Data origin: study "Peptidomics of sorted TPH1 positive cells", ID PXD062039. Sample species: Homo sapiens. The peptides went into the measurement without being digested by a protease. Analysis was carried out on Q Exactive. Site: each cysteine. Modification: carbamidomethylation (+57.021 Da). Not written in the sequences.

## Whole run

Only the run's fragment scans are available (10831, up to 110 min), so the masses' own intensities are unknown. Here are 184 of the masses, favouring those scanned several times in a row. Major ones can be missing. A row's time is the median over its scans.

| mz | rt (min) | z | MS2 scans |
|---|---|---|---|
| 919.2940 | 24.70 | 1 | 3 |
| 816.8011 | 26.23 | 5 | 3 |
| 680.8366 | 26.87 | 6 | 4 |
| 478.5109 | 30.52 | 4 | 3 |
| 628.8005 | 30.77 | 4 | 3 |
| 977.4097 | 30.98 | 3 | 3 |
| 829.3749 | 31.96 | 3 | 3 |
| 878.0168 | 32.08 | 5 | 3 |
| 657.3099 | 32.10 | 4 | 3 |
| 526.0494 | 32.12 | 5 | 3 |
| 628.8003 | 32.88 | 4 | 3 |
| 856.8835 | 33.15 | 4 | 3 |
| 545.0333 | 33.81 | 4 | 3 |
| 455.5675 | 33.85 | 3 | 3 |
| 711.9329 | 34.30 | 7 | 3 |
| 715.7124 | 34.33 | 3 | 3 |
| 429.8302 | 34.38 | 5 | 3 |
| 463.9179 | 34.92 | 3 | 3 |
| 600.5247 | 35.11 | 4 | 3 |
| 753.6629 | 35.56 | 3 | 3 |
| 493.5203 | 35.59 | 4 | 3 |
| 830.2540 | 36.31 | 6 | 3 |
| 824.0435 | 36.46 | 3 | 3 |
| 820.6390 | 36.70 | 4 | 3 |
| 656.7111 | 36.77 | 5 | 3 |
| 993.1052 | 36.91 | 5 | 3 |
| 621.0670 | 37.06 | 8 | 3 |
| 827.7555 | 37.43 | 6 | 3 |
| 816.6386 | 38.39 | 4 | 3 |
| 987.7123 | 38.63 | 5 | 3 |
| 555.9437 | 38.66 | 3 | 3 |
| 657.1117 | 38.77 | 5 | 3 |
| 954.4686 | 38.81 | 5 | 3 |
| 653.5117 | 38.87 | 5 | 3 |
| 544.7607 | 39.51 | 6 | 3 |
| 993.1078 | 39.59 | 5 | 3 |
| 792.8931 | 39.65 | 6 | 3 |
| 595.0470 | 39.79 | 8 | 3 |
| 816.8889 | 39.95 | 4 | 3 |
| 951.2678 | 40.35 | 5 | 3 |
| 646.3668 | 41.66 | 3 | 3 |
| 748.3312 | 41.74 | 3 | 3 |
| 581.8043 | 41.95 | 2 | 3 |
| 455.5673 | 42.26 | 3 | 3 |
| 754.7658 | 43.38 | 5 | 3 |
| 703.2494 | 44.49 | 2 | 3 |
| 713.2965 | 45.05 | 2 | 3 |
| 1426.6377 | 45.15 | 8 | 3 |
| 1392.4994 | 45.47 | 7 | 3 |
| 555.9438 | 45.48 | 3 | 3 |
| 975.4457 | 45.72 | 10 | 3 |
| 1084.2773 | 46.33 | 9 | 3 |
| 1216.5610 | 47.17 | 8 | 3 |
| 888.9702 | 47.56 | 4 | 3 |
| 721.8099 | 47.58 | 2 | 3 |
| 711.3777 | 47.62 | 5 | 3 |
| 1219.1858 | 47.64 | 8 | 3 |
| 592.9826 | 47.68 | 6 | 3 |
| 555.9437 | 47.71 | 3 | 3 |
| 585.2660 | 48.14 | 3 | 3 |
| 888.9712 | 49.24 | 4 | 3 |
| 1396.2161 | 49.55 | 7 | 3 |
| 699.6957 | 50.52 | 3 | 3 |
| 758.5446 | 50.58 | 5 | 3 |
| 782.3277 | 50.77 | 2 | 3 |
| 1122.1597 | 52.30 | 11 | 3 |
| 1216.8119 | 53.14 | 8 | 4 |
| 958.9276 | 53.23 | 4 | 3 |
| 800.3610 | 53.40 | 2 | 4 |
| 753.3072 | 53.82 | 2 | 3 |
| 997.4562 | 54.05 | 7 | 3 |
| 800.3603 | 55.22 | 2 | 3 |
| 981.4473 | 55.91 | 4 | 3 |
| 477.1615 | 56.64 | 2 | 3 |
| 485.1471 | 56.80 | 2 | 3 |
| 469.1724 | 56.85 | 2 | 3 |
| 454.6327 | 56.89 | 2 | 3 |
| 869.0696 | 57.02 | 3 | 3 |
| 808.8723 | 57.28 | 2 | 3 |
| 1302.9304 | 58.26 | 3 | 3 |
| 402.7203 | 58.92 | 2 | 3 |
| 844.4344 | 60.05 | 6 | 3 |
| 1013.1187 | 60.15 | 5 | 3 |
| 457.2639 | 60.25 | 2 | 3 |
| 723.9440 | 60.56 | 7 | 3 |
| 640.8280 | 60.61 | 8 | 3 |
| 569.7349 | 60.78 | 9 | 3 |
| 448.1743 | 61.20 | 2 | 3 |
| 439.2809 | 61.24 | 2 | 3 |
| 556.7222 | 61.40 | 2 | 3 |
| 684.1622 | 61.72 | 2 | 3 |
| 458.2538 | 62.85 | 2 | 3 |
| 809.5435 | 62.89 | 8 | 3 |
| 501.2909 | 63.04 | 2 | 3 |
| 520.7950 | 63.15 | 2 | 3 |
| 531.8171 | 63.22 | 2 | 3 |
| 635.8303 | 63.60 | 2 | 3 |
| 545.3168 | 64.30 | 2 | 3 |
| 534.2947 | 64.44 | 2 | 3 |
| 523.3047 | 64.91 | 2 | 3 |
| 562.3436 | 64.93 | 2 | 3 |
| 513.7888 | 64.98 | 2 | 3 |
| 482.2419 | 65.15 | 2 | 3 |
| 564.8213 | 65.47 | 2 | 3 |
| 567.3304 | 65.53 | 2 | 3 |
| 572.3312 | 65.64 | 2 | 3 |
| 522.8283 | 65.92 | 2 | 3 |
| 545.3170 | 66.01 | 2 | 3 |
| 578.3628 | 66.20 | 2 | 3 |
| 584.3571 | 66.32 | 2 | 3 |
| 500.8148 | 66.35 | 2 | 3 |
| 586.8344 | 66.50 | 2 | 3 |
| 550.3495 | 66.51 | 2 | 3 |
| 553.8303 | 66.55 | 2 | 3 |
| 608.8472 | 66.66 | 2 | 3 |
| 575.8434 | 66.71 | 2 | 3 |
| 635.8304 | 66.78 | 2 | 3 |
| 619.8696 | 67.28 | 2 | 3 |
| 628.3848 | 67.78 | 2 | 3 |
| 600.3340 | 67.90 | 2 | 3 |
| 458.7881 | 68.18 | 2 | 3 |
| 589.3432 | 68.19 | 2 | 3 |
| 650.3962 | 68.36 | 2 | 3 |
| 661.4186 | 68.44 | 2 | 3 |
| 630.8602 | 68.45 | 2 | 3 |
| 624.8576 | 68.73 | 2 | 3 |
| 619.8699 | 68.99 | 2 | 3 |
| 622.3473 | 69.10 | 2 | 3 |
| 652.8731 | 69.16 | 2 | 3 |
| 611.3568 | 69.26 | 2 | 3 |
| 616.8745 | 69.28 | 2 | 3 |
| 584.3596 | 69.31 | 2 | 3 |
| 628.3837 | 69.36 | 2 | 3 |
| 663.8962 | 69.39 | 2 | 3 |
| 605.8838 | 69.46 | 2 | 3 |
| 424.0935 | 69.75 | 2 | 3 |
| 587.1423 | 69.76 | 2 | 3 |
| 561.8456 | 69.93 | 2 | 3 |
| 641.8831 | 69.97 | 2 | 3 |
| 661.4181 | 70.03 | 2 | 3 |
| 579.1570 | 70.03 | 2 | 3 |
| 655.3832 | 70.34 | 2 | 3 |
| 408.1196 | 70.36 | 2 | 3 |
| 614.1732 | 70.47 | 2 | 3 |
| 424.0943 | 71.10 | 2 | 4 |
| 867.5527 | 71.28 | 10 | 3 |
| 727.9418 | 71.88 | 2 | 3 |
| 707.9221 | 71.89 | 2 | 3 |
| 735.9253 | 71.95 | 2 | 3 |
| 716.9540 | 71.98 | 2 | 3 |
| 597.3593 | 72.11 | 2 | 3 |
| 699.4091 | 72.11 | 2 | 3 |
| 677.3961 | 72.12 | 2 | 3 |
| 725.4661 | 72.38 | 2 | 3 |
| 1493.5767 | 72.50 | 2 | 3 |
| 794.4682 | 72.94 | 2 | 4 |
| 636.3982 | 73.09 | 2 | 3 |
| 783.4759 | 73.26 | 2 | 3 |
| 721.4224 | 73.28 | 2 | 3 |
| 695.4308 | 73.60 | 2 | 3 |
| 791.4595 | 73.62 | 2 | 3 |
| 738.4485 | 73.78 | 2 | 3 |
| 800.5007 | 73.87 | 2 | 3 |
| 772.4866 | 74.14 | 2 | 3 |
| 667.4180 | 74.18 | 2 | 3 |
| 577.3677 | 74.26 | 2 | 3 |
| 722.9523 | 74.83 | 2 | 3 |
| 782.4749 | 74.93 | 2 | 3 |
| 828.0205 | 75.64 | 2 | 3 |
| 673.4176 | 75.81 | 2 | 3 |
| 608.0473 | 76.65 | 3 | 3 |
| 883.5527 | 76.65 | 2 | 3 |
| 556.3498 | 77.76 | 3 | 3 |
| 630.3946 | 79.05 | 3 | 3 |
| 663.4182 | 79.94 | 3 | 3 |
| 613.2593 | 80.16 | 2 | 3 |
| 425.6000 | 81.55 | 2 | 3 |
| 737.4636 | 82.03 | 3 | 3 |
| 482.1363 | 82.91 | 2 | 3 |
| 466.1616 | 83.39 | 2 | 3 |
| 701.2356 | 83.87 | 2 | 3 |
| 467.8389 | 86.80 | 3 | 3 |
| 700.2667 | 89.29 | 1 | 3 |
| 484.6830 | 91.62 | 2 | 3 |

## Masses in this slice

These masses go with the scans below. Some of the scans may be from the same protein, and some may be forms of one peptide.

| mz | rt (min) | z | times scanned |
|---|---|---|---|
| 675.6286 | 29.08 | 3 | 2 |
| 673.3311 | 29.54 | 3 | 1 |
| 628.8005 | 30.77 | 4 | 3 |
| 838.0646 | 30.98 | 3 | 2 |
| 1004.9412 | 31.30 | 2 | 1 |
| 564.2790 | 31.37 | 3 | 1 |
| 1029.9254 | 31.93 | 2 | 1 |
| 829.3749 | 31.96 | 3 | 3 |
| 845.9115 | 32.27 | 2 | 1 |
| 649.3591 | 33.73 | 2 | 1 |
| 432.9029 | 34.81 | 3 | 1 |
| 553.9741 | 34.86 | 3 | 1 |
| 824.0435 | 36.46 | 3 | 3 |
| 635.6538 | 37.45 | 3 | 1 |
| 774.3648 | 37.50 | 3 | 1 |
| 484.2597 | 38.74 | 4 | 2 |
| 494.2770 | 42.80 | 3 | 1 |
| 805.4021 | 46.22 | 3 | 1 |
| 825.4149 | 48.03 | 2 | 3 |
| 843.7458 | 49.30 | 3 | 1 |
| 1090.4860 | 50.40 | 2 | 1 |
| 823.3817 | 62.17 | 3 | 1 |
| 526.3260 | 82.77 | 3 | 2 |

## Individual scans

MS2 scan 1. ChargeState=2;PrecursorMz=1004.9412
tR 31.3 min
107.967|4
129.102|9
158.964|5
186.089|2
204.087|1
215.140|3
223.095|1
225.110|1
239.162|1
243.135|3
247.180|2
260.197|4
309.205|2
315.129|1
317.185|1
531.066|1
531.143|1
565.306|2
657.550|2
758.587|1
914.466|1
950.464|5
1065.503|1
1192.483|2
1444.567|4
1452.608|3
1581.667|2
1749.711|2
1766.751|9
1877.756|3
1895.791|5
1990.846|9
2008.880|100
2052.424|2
Best candidate: LEGQEEEEDNRDSSMKL
How sure: 99%
Protein: Chromogranin-A (CHGA, P10645)
Fragment annotation: 260.20 [y2 +KL]; 565.31 [y5 +SSM]; 950.46 [y8 +NRD]; 1065.50 [y9 +D]; 1452.61 [y12 +EEE]; 1581.67 [y13 +E]; 1766.75 [y15 +GQ]; 1895.79 [y16 +E]; 243.14 [b2 +LE]; 1444.57 [b12]; 1749.71 [b15 +SSM]; 1877.76 [b16 +K]; 215.14 [a2]; 2008.88 [parent]; 315.13 [int EGQ]

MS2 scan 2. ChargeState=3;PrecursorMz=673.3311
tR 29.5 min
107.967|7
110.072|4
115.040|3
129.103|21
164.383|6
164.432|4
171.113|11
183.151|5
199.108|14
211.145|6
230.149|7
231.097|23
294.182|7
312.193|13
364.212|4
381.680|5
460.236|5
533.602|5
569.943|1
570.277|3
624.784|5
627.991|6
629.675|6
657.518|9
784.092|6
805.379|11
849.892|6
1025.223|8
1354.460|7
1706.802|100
Best candidate: TPLPPTSAHGNVAEGETKPD
How sure: 90%
Protein: Hemopexin (HPX, P02790)
Fragment annotation: 231.10 [y2 +PD]; 460.24 [y4 +TK]; 805.38 [y16^2+]; 1706.80 [y17 +P]; 199.11 [b2 +TP]; 312.19 [b3 +L]; 294.18 [b3-H2O]; 171.11 [a2]; 183.15 [int PL-CO]; 211.15 [int PL]; 230.15 [int TK]; 110.07 [Imm-H]

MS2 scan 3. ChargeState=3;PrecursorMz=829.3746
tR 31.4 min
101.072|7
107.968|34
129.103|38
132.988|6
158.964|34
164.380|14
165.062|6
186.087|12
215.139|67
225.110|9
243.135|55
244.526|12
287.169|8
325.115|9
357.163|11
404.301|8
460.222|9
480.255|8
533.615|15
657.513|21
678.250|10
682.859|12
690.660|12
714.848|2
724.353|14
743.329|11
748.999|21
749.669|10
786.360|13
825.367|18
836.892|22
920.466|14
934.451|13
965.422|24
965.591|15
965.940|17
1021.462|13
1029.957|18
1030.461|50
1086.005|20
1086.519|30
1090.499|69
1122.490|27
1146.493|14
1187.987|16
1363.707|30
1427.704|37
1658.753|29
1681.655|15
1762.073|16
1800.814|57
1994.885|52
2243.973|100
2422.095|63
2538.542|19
Against scan 1, the neutral mass is about 477.23 Da heavier. Shared peaks include scan 1's b2. Moved by the same mass: scan 1's y8 to 1427.70 (y12 here), y15 to 2243.97 (y19 here).
Best candidate: LEGQEEEEDNRDSSM[Oxidation]KLSFRA
How sure: 90%
Protein: Chromogranin-A (CHGA, P10645)
Fragment annotation: 480.26 [y4]; 1427.70 [y12]; 1800.81 [y15 +EED]; 965.42 [y16^2+ +E]; 1029.96 [y17^2+ +E]; 2243.97 [y19 +GQ]; 1122.49 [y19^2+]; 243.14 [b2 +LE]; 1363.71 [y12-CH4SO]; 1090.50 [y19-CH4SO^2+]; 215.14 [a2]; 101.07 [Imm-Q]

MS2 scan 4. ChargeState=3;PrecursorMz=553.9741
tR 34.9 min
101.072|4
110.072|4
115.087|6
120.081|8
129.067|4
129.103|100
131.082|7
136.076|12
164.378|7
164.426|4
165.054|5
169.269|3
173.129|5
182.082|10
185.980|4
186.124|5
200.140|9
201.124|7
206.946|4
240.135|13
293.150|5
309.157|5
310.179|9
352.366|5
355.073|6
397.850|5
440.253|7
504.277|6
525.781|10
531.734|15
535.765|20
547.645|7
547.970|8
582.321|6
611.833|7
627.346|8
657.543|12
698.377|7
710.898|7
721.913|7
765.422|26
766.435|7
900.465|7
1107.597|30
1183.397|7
Best candidate: [Gln->pyro-Glu]-QKSLAAAAGKQELAKY
How sure: 90%
Protein: Somatostatin (SST, P61278)
Fragment annotation: 182.08 [y1 +Y]; 310.18 [y2 +K]; 504.28 [y9^2+]; 710.90 [y14^2+]; 240.14 [b2 +[Gln->pyro-Glu]-QK]; 440.25 [b4 +SL]; 582.32 [b6 +AA]; 293.15 [y2-NH3]; 766.44 [y15-NH3^2+]; 309.16 [b3-H2O]; 547.97 [parent-H2O^3+]; 101.07 [Imm-Q]; 136.08 [Imm-Y]

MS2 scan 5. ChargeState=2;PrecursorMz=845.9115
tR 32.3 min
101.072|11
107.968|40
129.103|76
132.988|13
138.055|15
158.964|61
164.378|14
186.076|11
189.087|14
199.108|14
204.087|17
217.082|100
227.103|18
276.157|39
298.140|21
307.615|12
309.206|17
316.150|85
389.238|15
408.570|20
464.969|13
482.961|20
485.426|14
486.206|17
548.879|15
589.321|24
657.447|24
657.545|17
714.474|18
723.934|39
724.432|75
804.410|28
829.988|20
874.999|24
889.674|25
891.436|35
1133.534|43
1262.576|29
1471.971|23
Best candidate: SEVLENQSSQAELKE
How sure: 99%
Protein: Chromogranin-A (CHGA, P10645)
Fragment annotation: 276.16 [y2 +KE]; 389.24 [y3 +L]; 589.32 [y5 +AE]; 804.41 [y7 +SQ]; 891.44 [y8 +S]; 1133.53 [y10 +NQ]; 1262.58 [y11 +E]; 217.08 [b2 +SE]; 316.15 [b3 +V]; 298.14 [b3-H2O]; 189.09 [a2]; 101.07 [Imm-Q]

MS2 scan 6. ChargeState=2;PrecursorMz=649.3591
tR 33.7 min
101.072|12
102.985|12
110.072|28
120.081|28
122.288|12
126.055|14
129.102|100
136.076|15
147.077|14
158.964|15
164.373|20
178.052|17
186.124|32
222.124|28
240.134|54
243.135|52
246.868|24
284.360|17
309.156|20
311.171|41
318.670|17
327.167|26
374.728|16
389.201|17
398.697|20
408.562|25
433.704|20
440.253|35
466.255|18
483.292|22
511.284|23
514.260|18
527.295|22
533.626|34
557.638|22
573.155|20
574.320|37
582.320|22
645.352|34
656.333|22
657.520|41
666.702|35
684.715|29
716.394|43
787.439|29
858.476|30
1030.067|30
Compared with scan 4, the neutral mass is about 362.20 Da lighter. Recurring here: scan 4's b2, b4 and b6.
Best candidate: [Gln->pyro-Glu]-QKSLAAAAGKQEL
How sure: 99%
Protein: Somatostatin (SST, P61278)
Fragment annotation: 389.20 [y3 +QEL]; 574.32 [y5 +GK]; 645.35 [y6 +A]; 716.39 [y7 +A]; 787.44 [y8 +A]; 858.48 [y9 +A]; 240.13 [b2 +[Gln->pyro-Glu]-QK]; 327.17 [b3 +S]; 440.25 [b4 +L]; 511.28 [b5 +A]; 582.32 [b6 +A]; 243.14 [y2-H2O]; 222.12 [b2-H2O]; 309.16 [b3-H2O]; 318.67 [b7-NH3^2+]; 483.29 [a5]; 101.07 [Imm-Q]

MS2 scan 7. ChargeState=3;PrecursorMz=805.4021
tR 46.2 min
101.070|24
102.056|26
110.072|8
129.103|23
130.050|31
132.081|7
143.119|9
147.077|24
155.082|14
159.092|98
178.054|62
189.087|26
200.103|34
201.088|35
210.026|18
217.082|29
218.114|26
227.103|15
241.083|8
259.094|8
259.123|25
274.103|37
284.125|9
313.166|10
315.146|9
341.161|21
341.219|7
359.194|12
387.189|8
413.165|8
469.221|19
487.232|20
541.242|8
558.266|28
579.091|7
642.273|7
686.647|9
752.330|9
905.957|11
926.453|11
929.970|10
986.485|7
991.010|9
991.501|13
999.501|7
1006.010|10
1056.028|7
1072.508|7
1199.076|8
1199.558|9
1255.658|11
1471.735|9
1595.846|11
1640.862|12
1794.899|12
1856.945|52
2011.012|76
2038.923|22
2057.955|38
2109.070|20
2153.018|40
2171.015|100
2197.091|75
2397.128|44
Best candidate: SEGLSQGLVDREKGLSAEPGWQA
How sure: 90%
Protein: Chromogranin-A (CHGA, P10645)
Fragment annotation: 218.11 [y2 +QA]; 558.27 [y5 +PGW]; 217.08 [b2 +SE]; 274.10 [b3 +G]; 387.19 [b4 +L]; 986.49 [b10]; 1856.95 [b18]; 2011.01 [b20 +PG]; 1006.01 [b20^2+]; 2197.09 [b21 +W]; 200.10 [y2-H2O]; 201.09 [y2-NH3]; 541.24 [y5-NH3]; 642.27 [b7-NH3]; 189.09 [a2]; 359.19 [a4]; 284.13 [int EPG]; 341.16 [int PGW]; 469.22 [int PGWQ]; 101.07 [Imm-Q]; 102.06 [Imm-E]; 159.09 [Imm-W]

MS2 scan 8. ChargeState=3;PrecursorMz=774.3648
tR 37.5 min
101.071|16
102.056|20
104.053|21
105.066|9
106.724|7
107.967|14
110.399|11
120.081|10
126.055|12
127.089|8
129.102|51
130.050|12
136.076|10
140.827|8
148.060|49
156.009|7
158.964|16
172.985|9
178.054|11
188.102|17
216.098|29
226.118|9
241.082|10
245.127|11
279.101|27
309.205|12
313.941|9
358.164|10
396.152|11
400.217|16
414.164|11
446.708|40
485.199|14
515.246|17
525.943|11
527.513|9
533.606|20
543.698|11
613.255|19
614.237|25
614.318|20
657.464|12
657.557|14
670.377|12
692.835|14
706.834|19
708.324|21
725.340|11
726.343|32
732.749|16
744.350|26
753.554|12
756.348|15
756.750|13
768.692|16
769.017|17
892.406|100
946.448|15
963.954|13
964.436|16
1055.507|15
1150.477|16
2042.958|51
Best candidate: QSSQAELKEAVEEPSSKDVME
How sure: 90%
Protein: Chromogranin-A (CHGA, P10645)
Fragment annotation: 148.06 [y1 +E]; 279.10 [y2 +M]; 708.32 [y6]; 892.41 [y8 +PS]; 446.71 [y8^2+]; 1150.48 [y10 +EE]; 216.10 [b2 +QS]; 744.35 [b7]; 2042.96 [b19]; 130.05 [y1-H2O]; 414.16 [b4-NH3]; 485.20 [b5-NH3]; 613.26 [b6-H2O]; 614.24 [b6-NH3]; 726.34 [b7-H2O]; 1055.51 [b10-NH3]; 706.83 [b13-NH3^2+]; 963.95 [b18-NH3^2+]; 101.07 [a1]; 188.10 [a2]; 768.69 [parent-NH3^3+]; 400.22 [int PSSK]; 515.25 [int PSSKD]; 614.32 [int PSSKDV]; 102.06 [Imm-E]; 104.05 [Imm-M]

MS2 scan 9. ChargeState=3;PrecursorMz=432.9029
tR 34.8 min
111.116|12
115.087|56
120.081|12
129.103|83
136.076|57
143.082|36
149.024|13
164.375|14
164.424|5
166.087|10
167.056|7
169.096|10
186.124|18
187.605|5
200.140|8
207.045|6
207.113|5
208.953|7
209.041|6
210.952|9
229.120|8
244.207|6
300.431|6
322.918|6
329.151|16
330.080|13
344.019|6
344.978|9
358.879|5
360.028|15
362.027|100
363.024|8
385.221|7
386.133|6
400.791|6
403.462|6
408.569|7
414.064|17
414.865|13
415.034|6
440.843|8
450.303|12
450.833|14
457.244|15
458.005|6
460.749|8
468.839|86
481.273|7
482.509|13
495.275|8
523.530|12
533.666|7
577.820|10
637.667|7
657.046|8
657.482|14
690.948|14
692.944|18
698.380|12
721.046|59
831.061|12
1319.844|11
Best candidate: AAAGKQELAKYF
How sure: 90%
Protein: Somatostatin (SST, P61278)
Fragment annotation: 166.09 [y1 +F]; 329.15 [y2 +Y]; 457.24 [y3 +K]; 577.82 [y10^2+]; 143.08 [b2 +AA]; 385.22 [b8^2+]; 115.09 [a2]; 186.12 [a3]; 120.08 [Imm-F]; 136.08 [Imm-Y]

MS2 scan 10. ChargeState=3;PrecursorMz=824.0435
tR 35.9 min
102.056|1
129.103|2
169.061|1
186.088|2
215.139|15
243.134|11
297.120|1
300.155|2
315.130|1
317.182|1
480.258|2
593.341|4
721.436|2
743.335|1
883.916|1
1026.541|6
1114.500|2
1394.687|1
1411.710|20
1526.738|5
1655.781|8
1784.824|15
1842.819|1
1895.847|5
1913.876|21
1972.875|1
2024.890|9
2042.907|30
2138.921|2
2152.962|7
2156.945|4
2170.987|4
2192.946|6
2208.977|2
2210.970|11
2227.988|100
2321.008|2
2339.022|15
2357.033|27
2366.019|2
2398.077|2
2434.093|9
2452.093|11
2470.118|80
Relative to scan 3, this peptide measures about 15.99 Da lighter. Shared peaks include scan 3's b2 and y4. Shifted by that mass, divided by the ion's charge: scan 3's y12 to 1411.71, y15 to 1784.82, y19 to 2227.99, y19^2+ to 1114.50.
Best candidate: LEGQEEEEDNRDSSMKLSFRA
How sure: 99%
Protein: Chromogranin-A (CHGA, P10645)
Fragment annotation: 480.26 [y4]; 593.34 [y5 +L]; 721.44 [y6 +K]; 1026.54 [y9 +SSM]; 1411.71 [y12 +NRD]; 1526.74 [y13 +D]; 1655.78 [y14 +E]; 1784.82 [y15 +E]; 1913.88 [y16 +E]; 2042.91 [y17 +E]; 2227.99 [y19 +GQ]; 1114.50 [y19^2+]; 743.34 [y19^3+]; 2357.03 [y20 +E]; 243.13 [b2 +LE]; 300.16 [b3 +G]; 1394.69 [y12-NH3]; 883.92 [y15-H2O^2+]; 1895.85 [y16-H2O]; 2024.89 [y17-H2O]; 2152.96 [y18-H2O]; 2210.97 [y19-NH3]; 2339.02 [y20-H2O]; 215.14 [a2]; 2470.12 [parent]; 186.09 [int GQ]; 297.12 [int EGQ-H2O]; 315.13 [int EGQ]; 102.06 [Imm-E]

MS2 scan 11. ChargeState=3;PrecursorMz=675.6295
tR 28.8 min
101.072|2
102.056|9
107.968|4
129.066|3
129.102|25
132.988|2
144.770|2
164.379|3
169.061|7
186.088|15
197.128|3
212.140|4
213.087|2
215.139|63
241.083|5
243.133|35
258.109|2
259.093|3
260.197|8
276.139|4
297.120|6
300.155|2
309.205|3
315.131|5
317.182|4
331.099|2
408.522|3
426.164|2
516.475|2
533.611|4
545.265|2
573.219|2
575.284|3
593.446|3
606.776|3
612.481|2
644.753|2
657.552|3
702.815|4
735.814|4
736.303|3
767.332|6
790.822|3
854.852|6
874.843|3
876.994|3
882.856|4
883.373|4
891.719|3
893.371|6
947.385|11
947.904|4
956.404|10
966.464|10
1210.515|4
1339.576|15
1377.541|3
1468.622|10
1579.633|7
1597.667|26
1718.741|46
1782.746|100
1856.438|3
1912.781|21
Against scan 1, this peptide measures about 16.00 Da heavier. Recurring here: scan 1's b2 and y2. Moved by the same mass: that scan's y8 to 966.46, y12 to 1468.62, y13 to 1597.67, y15 to 1782.75.
Best candidate: LEGQEEEEDNRDSSM[Oxidation]KL
How sure: 99%
Protein: Chromogranin-A (CHGA, P10645)
Fragment annotation: 260.20 [y2 +KL]; 966.46 [y8]; 1339.58 [y11 +EED]; 1468.62 [y12 +E]; 1597.67 [y13 +E]; 1782.75 [y15 +GQ]; 956.40 [y16^2+ +E]; 243.13 [b2 +LE]; 300.16 [b3 +G]; 947.39 [b16^2+]; 790.82 [y13-NH3^2+]; 854.85 [y14-NH3^2+]; 1718.74 [y15-CH4SO]; 215.14 [a2]; 186.09 [int GQ]; 241.08 [int EE-H2O]; 258.11 [int QE]; 259.09 [int EE]; 276.14 [int M[Oxidation]K]; 297.12 [int EGQ-H2O]; 315.13 [int EGQ]; 101.07 [Imm-Q]; 102.06 [Imm-E]

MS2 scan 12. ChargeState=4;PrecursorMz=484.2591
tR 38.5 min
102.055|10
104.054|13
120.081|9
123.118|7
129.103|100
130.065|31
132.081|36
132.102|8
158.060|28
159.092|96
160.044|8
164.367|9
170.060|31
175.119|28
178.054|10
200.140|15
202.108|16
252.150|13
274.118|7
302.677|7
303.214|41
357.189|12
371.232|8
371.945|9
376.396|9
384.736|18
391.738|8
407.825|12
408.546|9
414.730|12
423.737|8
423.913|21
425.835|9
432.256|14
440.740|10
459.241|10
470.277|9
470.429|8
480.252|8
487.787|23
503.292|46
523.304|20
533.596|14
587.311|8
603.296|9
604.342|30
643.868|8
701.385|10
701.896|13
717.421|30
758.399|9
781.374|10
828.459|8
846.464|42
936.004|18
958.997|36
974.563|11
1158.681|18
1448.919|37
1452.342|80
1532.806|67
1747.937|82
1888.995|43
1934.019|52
Best candidate: WSKMDQLAKELTAEKR
How sure: 99%
Protein: Chromogranin-A (CHGA, P10645)
Fragment annotation: 175.12 [y1 +R]; 303.21 [y2 +K]; 432.26 [y3 +E]; 503.29 [y4 +A]; 252.15 [y4^2+]; 604.34 [y5 +T]; 302.68 [y5^2+]; 717.42 [y6 +L]; 846.46 [y7 +E]; 423.74 [y7^2+]; 974.56 [y8 +K]; 487.79 [y8^2+]; 523.30 [y9^2+ +A]; 1158.68 [y10 +L]; 643.87 [y11^2+ +Q]; 701.39 [y12^2+ +D]; 1532.81 [y13 +M]; 1747.94 [y15 +SK]; 274.12 [b2 +WS]; 587.31 [b15^3+]; 828.46 [y7-H2O]; 414.73 [y7-H2O^2+]; 758.40 [y13-NH3^2+]; 1934.02 [parent]; 200.14 [int AK]; 102.06 [Imm-E]; 104.05 [Imm-M]; 159.09 [Imm-W]

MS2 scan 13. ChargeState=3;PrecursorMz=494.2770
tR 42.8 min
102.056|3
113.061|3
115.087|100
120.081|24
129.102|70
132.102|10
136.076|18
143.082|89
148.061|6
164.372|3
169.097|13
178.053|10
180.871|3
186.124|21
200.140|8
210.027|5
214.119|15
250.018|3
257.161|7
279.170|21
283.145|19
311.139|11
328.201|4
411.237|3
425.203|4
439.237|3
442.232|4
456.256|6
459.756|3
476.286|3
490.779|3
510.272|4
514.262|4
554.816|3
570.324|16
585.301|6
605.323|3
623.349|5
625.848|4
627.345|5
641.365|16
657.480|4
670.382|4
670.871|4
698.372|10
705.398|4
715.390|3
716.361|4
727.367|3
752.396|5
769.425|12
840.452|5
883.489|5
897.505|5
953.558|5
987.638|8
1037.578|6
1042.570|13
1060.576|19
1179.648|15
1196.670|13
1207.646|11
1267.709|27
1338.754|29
Best candidate: AAAAGKQELAKYFL
How sure: 99%
Protein: Somatostatin (SST, P61278)
Fragment annotation: 132.10 [y1 +L]; 279.17 [y2 +F]; 442.23 [y3 +Y]; 570.32 [y4 +K]; 641.37 [y5 +A]; 883.49 [y7 +EL]; 1196.67 [y10 +GKQ]; 1267.71 [y11 +A]; 1338.75 [y12 +A]; 705.40 [y13^2+ +A]; 143.08 [b2 +AA]; 214.12 [b3 +A]; 727.37 [b8]; 840.45 [b9 +L]; 456.26 [b10^2+ +A]; 1179.65 [y10-NH3]; 625.85 [y11-NH3^2+]; 115.09 [a2]; 186.12 [a3]; 200.14 [int AK]; 257.16 [int KQ]; 283.15 [int YF-CO]; 311.14 [int YF]; 439.24 [int KYF]; 476.29 [int LAKY]; 510.27 [int AKYF]; 102.06 [Imm-E]; 120.08 [Imm-F]; 136.08 [Imm-Y]

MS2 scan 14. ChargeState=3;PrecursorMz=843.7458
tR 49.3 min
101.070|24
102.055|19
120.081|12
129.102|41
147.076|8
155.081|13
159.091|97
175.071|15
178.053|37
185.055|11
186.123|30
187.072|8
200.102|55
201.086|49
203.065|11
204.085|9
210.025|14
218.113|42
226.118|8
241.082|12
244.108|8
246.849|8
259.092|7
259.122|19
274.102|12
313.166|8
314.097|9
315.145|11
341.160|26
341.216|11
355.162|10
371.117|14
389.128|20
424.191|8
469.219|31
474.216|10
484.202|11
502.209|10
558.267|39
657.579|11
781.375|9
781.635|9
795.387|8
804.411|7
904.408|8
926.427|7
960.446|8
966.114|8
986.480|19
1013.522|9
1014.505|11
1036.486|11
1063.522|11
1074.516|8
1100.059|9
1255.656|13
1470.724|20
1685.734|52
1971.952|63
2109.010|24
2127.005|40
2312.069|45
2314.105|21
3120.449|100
Compared with scan 7, the neutral mass is about 115.03 Da heavier. Shared peaks include that scan's y2 and y5. Shifted by that mass, divided by the ion's charge: scan 7's b3 to 389.13 (b4 here), b4 to 502.21 (b5 here), b18 to 1971.95 (b19 here), b20^2+ to 1063.52 (b21^2+ here).
Best candidate: DSEGLSQGLVDREKGLSAEPGWQA
How sure: 90%
Protein: Chromogranin-A (CHGA, P10645)
Fragment annotation: 218.11 [y2 +QA]; 558.27 [y5 +PGW]; 1014.51 [y19^2+]; 203.07 [b2 +DS]; 389.13 [b4 +EG]; 502.21 [b5 +L]; 986.48 [b10]; 1971.95 [b19]; 1063.52 [b21^2+ +PG]; 2312.07 [b22 +W]; 200.10 [y2-H2O]; 201.09 [y2-NH3]; 185.06 [b2-H2O]; 314.10 [b3-H2O]; 371.12 [b4-H2O]; 484.20 [b5-H2O]; 2109.01 [b21-NH3]; 175.07 [a2]; 474.22 [a5]; 274.10 [int SEG]; 341.16 [int PGW]; 355.16 [int AEPG]; 469.22 [int PGWQ]; 101.07 [Imm-Q]; 102.06 [Imm-E]; 159.09 [Imm-W]

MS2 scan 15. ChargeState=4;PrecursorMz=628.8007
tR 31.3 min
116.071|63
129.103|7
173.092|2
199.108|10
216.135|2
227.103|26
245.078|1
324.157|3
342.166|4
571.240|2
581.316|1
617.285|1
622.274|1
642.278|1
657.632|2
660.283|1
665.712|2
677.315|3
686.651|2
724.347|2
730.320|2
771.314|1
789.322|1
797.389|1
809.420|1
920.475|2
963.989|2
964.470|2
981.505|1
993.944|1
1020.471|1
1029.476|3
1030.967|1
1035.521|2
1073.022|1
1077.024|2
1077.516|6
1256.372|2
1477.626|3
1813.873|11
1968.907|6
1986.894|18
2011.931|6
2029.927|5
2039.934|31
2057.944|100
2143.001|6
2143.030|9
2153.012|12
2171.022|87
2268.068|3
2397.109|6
Best candidate: EDSKEAEKSGEATDGARPQALPEP
How sure: 90%
Protein: Chromogranin-A (CHGA, P10645)
Fragment annotation: 116.07 [y1 +P]; 342.17 [y3 +PE]; 245.08 [b2 +ED]; 660.28 [b6]; 789.32 [b7 +E]; 1477.63 [b14]; 1986.89 [b19]; 993.94 [b19^2+]; 2057.94 [b20 +A]; 1029.48 [b20^2+]; 686.65 [b20^3+]; 2171.02 [b21 +L]; 724.35 [b21^3+]; 2268.07 [b22 +P]; 2397.11 [b23 +E]; 227.10 [y2-H2O]; 324.16 [y3-H2O]; 571.24 [b5-H2O]; 642.28 [b6-H2O]; 771.31 [b7-H2O]; 622.27 [b12-H2O^2+]; 730.32 [b14-H2O^2+]; 1968.91 [b19-H2O]; 2039.93 [b20-H2O]; 1020.47 [b20-H2O^2+]; 2153.01 [b21-H2O]; 1077.02 [b21-H2O^2+]; 1077.52 [b21-NH3^2+]; 2143.03 [a21]; 173.09 [int AT]; 216.14 [int SK]

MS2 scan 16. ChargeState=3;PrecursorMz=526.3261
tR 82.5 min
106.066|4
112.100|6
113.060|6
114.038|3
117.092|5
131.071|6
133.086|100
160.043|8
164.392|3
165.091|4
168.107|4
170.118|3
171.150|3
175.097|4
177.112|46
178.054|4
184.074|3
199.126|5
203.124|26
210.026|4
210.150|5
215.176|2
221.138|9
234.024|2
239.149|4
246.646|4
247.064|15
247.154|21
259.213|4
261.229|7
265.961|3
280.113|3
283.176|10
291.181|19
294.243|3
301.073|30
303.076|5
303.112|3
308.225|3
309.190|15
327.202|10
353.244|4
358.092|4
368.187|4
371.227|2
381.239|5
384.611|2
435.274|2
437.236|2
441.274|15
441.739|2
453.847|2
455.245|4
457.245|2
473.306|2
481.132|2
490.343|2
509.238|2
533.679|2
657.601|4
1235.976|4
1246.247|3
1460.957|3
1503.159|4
Best candidate: not identified

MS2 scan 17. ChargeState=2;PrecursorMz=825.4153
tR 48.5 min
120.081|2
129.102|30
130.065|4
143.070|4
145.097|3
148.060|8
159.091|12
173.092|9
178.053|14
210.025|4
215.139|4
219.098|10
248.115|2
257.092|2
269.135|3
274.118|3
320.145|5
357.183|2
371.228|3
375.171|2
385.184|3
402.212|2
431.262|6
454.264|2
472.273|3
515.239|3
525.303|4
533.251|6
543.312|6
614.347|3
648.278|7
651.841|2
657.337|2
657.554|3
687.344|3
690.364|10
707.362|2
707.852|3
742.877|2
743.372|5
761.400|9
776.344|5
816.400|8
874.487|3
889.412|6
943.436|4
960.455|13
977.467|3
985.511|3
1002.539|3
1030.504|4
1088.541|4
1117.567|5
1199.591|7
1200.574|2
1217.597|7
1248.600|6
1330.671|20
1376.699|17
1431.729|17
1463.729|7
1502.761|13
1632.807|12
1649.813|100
Relative to scan 12, the neutral mass is about 284.19 Da lighter. Shared peaks include scan 12's b2. Shifted by that mass: that scan's y3 to 148.06 (y1 here), y4 to 219.10 (y2 here), y5 to 320.15 (y3 here), y8 to 690.36 (y6 here), y10 to 874.49 (y8 here).
Best candidate: WSKMDQLAKELTAE
How sure: 99%
Protein: Chromogranin-A (CHGA, P10645)
Fragment annotation: 148.06 [y1 +E]; 219.10 [y2 +A]; 320.15 [y3 +T]; 690.36 [y6 +KEL]; 761.40 [y7 +A]; 874.49 [y8 +L]; 1002.54 [y9 +Q]; 1117.57 [y10 +D]; 1248.60 [y11 +M]; 1376.70 [y12 +K]; 1463.73 [y13 +S]; 274.12 [b2 +WS]; 402.21 [b3 +K]; 533.25 [b4 +M]; 648.28 [b5 +D]; 776.34 [b6 +Q]; 889.41 [b7 +L]; 960.46 [b8 +A]; 1088.54 [b9 +K]; 1217.60 [b10 +E]; 1330.67 [b11 +L]; 1431.73 [b12 +T]; 1502.76 [b13 +A]; 985.51 [y9-NH3]; 385.18 [b3-NH3]; 515.24 [b4-H2O]; 943.44 [b8-NH3]; 1199.59 [b10-H2O]; 1200.57 [b10-NH3]; 657.34 [b11-NH3^2+]; 707.36 [b12-H2O^2+]; 707.85 [b12-NH3^2+]; 742.88 [b13-H2O^2+]; 743.37 [b13-NH3^2+]; 816.40 [parent-H2O^2+]; 1649.81 [parent]; 145.10 [int TA-CO]; 173.09 [int TA]; 215.14 [int LT]; 371.23 [int KEL]; 472.27 [int KELT]; 159.09 [Imm-W]

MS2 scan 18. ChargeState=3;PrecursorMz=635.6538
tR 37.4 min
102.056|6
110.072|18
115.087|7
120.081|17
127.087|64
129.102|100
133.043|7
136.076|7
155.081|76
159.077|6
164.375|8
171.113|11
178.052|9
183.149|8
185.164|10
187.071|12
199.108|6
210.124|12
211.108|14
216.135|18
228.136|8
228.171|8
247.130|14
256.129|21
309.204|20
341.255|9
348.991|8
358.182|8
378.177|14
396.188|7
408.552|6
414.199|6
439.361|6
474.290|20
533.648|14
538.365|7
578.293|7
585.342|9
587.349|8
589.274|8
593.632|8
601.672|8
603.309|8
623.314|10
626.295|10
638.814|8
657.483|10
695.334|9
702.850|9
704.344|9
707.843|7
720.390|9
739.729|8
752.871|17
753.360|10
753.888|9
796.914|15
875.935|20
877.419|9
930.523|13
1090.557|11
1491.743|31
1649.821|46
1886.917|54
Best candidate: GPTGTGESKCPLM[Oxidation]VKVLD
How sure: 99%
Protein: Transthyretin (TTR, P02766)
Fragment annotation: 247.13 [y2 +LD]; 474.29 [y4 +KV]; 720.39 [y6 +M[Oxidation]V]; 930.52 [y8 +PL]; 1090.56 [y9 +C]; 1491.74 [y13]; 796.91 [y14^2+ +T]; 1649.82 [y15 +G]; 875.94 [y16^2+ +T]; 155.08 [b2 +GP]; 256.13 [b3 +T]; 414.20 [b5 +GT]; 396.19 [b5-H2O]; 127.09 [a2]; 228.14 [a3]; 341.26 [int KVL]; 585.34 [int PLM[Oxidation]VK]; 102.06 [Imm-E]; 133.04 [Imm-C(cam)]

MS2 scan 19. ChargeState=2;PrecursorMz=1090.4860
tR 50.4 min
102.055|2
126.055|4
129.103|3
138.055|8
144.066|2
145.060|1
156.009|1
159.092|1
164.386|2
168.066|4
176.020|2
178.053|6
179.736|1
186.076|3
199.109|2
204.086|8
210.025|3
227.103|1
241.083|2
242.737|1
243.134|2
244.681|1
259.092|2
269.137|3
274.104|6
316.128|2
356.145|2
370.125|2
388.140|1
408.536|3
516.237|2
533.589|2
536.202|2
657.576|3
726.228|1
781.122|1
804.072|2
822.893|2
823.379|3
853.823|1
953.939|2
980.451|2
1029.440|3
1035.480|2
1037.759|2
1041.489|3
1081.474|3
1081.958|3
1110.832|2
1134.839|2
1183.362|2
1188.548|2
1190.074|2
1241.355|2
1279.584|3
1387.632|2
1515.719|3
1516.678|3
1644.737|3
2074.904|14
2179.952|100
Best candidate: SGELEQEEERLSKEWEDS
How sure: 90%
Protein: Chromogranin-A (CHGA, P10645)
Fragment annotation: 536.20 [y4]; 953.94 [y15^2+]; 145.06 [b2 +SG]; 274.10 [b3 +E]; 516.24 [b5 +LE]; 1387.63 [b12]; 1515.72 [b13 +K]; 822.89 [b14^2+ +E]; 980.45 [b16^2+ +WE]; 2074.90 [b17 +D]; 1029.44 [b17-NH3^2+]; 1081.47 [parent-H2O^2+]; 1081.96 [parent-NH3^2+]; 2179.95 [parent]; 102.06 [Imm-E]; 159.09 [Imm-W]

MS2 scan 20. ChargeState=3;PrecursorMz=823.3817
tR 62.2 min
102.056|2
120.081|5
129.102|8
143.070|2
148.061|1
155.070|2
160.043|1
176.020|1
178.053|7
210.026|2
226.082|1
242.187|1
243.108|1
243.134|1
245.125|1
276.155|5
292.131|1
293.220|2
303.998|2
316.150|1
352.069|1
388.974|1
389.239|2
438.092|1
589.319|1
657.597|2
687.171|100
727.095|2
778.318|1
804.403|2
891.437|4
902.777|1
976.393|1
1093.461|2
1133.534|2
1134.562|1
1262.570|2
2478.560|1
Compared with scan 5, the neutral mass is about 777.31 Da heavier. Shared peaks include that scan's y2, y3, y5, y7, y8, y10 and y11. Moved by the same mass: scan 5's b3 to 1093.46 (b10 here).
Best candidate: SGFEDELSEVLENQSSQAELKE
How sure: 99%
Protein: Chromogranin-A (CHGA, P10645)
Fragment annotation: 148.06 [y1 +E]; 276.16 [y2 +K]; 389.24 [y3 +L]; 589.32 [y5 +AE]; 804.40 [y7 +SQ]; 891.44 [y8 +S]; 1133.53 [y10 +NQ]; 1262.57 [y11 +E]; 292.13 [b3 +SGF]; 778.32 [b7]; 1093.46 [b10 +SEV]; 976.39 [b9-H2O]; 102.06 [Imm-E]; 120.08 [Imm-F]

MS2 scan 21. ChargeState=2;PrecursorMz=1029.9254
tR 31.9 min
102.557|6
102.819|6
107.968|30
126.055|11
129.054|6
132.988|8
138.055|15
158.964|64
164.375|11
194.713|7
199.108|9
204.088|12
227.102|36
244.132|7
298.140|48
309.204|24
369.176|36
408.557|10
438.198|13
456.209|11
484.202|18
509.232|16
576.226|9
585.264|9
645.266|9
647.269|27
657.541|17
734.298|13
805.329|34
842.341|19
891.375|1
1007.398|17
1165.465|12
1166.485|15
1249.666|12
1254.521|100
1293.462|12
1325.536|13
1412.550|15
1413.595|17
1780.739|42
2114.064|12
Best candidate: YDPEAASAPGSGNPCHEASAA
How sure: 90%
Protein: Dermcidin (DCD, P81605), a common contaminant
Fragment annotation: 585.26 [y6]; 842.34 [y8 +PC]; 1254.52 [y13]; 1325.54 [y14 +A]; 1412.55 [y15 +S]; 1780.74 [y19]; 576.23 [b5]; 647.27 [b6 +A]; 734.30 [b7 +S]; 805.33 [b8 +A]; 298.14 [int PEA]; 369.18 [int PEAA]; 456.21 [int PEAAS]

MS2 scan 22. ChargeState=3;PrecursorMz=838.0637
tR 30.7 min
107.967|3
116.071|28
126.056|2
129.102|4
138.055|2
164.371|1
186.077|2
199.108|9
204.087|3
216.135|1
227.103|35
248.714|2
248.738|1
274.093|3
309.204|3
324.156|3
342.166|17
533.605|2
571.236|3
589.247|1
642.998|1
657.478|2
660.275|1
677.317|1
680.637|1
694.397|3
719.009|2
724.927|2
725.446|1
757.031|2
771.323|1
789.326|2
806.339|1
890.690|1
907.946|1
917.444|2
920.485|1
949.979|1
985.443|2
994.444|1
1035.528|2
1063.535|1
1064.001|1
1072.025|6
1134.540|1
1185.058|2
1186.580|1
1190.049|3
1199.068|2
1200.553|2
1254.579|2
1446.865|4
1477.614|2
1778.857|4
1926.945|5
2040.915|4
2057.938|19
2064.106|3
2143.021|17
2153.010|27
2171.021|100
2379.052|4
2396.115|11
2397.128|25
The same neutral mass as scan 15, in a different charge state. Shared peaks include that scan's b7, b20, b21, b23, y1 and y3.
Best candidate: EDSKEAEKSGEATDGARPQALPEP
How sure: 90%
Protein: Chromogranin-A (CHGA, P10645)
Fragment annotation: 116.07 [y1 +P]; 342.17 [y3 +PE]; 589.25 [b5]; 789.33 [b7 +AE]; 2057.94 [b20]; 2171.02 [b21 +L]; 1134.54 [b22^2+ +P]; 2397.13 [b23 +E]; 1199.07 [b23^2+]; 227.10 [y2-H2O]; 324.16 [y3-H2O]; 571.24 [b5-H2O]; 771.32 [b7-H2O]; 985.44 [b19-NH3^2+]; 2040.92 [b20-NH3]; 2153.01 [b21-H2O]; 1190.05 [b23-H2O^2+]; 2143.02 [a21]; 216.14 [int SK]

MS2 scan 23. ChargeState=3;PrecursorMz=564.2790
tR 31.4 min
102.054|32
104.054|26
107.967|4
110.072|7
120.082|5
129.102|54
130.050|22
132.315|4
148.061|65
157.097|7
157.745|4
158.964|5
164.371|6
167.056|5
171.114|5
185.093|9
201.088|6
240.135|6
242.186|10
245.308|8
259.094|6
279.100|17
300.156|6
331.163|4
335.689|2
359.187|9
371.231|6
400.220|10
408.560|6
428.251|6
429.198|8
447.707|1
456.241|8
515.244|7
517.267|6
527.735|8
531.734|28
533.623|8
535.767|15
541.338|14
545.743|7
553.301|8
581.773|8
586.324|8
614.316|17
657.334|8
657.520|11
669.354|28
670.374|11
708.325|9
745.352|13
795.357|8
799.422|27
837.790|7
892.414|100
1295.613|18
Compared with scan 8, this peptide measures about 630.26 Da lighter. The peaks in common include scan 8's y1, y2, y6 and y8.
Best candidate: LKEAVEEPSSKDVME
How sure: 99%
Protein: Chromogranin-A (CHGA, P10645)
Fragment annotation: 148.06 [y1 +E]; 279.10 [y2 +M]; 708.33 [y6]; 795.36 [y7 +S]; 892.41 [y8 +P]; 242.19 [b2 +LK]; 371.23 [b3 +E]; 541.34 [b5 +AV]; 670.37 [b6 +E]; 335.69 [b6^2+]; 799.42 [b7 +E]; 400.22 [b7^2+]; 535.77 [b10^2+ +PSS]; 657.33 [b12^2+ +KD]; 130.05 [y1-H2O]; 157.10 [int PS-CO]; 171.11 [int AV]; 185.09 [int PS]; 201.09 [int EA]; 259.09 [int EE]; 300.16 [int EAV]; 331.16 [int SKD]; 428.25 [int KEAV]; 429.20 [int EAVE]; 515.24 [int PSSKD]; 614.32 [int PSSKDV]; 102.05 [Imm-E]; 104.05 [Imm-M]

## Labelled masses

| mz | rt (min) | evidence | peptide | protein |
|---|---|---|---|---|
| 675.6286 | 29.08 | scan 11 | LEGQEEEEDNRDSSM[Oxidation]KL | CHGA |
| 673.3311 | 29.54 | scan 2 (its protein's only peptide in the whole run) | TPLPPTSAHGNVAEGETKPD | HPX (rests on one peptide) |
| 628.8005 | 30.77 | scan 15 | EDSKEAEKSGEATDGARPQALPEP | CHGA |
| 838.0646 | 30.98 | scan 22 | EDSKEAEKSGEATDGARPQALPEP | CHGA |
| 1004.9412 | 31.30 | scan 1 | LEGQEEEEDNRDSSMKL | CHGA |
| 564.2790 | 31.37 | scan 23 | LKEAVEEPSSKDVME | CHGA |
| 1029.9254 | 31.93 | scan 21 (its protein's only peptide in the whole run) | YDPEAASAPGSGNPCHEASAA | DCD, a contaminant (rests on one peptide) |
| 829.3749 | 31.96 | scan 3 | LEGQEEEEDNRDSSM[Oxidation]KLSFRA | CHGA |
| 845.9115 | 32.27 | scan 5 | SEVLENQSSQAELKE | CHGA |
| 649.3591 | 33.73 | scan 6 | [Gln->pyro-Glu]-QKSLAAAAGKQEL | SST |
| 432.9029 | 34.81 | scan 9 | AAAGKQELAKYF | SST |
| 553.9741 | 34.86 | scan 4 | [Gln->pyro-Glu]-QKSLAAAAGKQELAKY | SST |
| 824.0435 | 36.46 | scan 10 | LEGQEEEEDNRDSSMKLSFRA | CHGA |
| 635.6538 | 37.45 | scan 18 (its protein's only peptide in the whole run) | GPTGTGESKCPLM[Oxidation]VKVLD | TTR (rests on one peptide) |
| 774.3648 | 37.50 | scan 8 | QSSQAELKEAVEEPSSKDVME | CHGA |
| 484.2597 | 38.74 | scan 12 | WSKMDQLAKELTAEKR | CHGA |
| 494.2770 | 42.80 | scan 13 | AAAAGKQELAKYFL | SST |
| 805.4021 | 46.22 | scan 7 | SEGLSQGLVDREKGLSAEPGWQA | CHGA |
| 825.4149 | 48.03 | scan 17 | WSKMDQLAKELTAE | CHGA |
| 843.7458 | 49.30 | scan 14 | DSEGLSQGLVDREKGLSAEPGWQA | CHGA |
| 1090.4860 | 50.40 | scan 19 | SGELEQEEERLSKEWEDS | CHGA |
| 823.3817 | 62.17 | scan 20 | SGFEDELSEVLENQSSQAELKE | CHGA |
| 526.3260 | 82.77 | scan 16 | no label | - |

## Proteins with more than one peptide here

- Scans 1, 3, 5, 7, 8, 10, 11, 12, 14, 15, 17, 19, 20, 22 and 23: 12 peptides of Chromogranin-A (CHGA, P10645). These scans cover residues 98-131, 134-157, 202-225, 322-339 and 342-378 of its 457 residues.
- Scans 4, 6, 9 and 13: 4 peptides of Somatostatin (SST, P61278). These scans cover residues 36-53 of its 116 residues.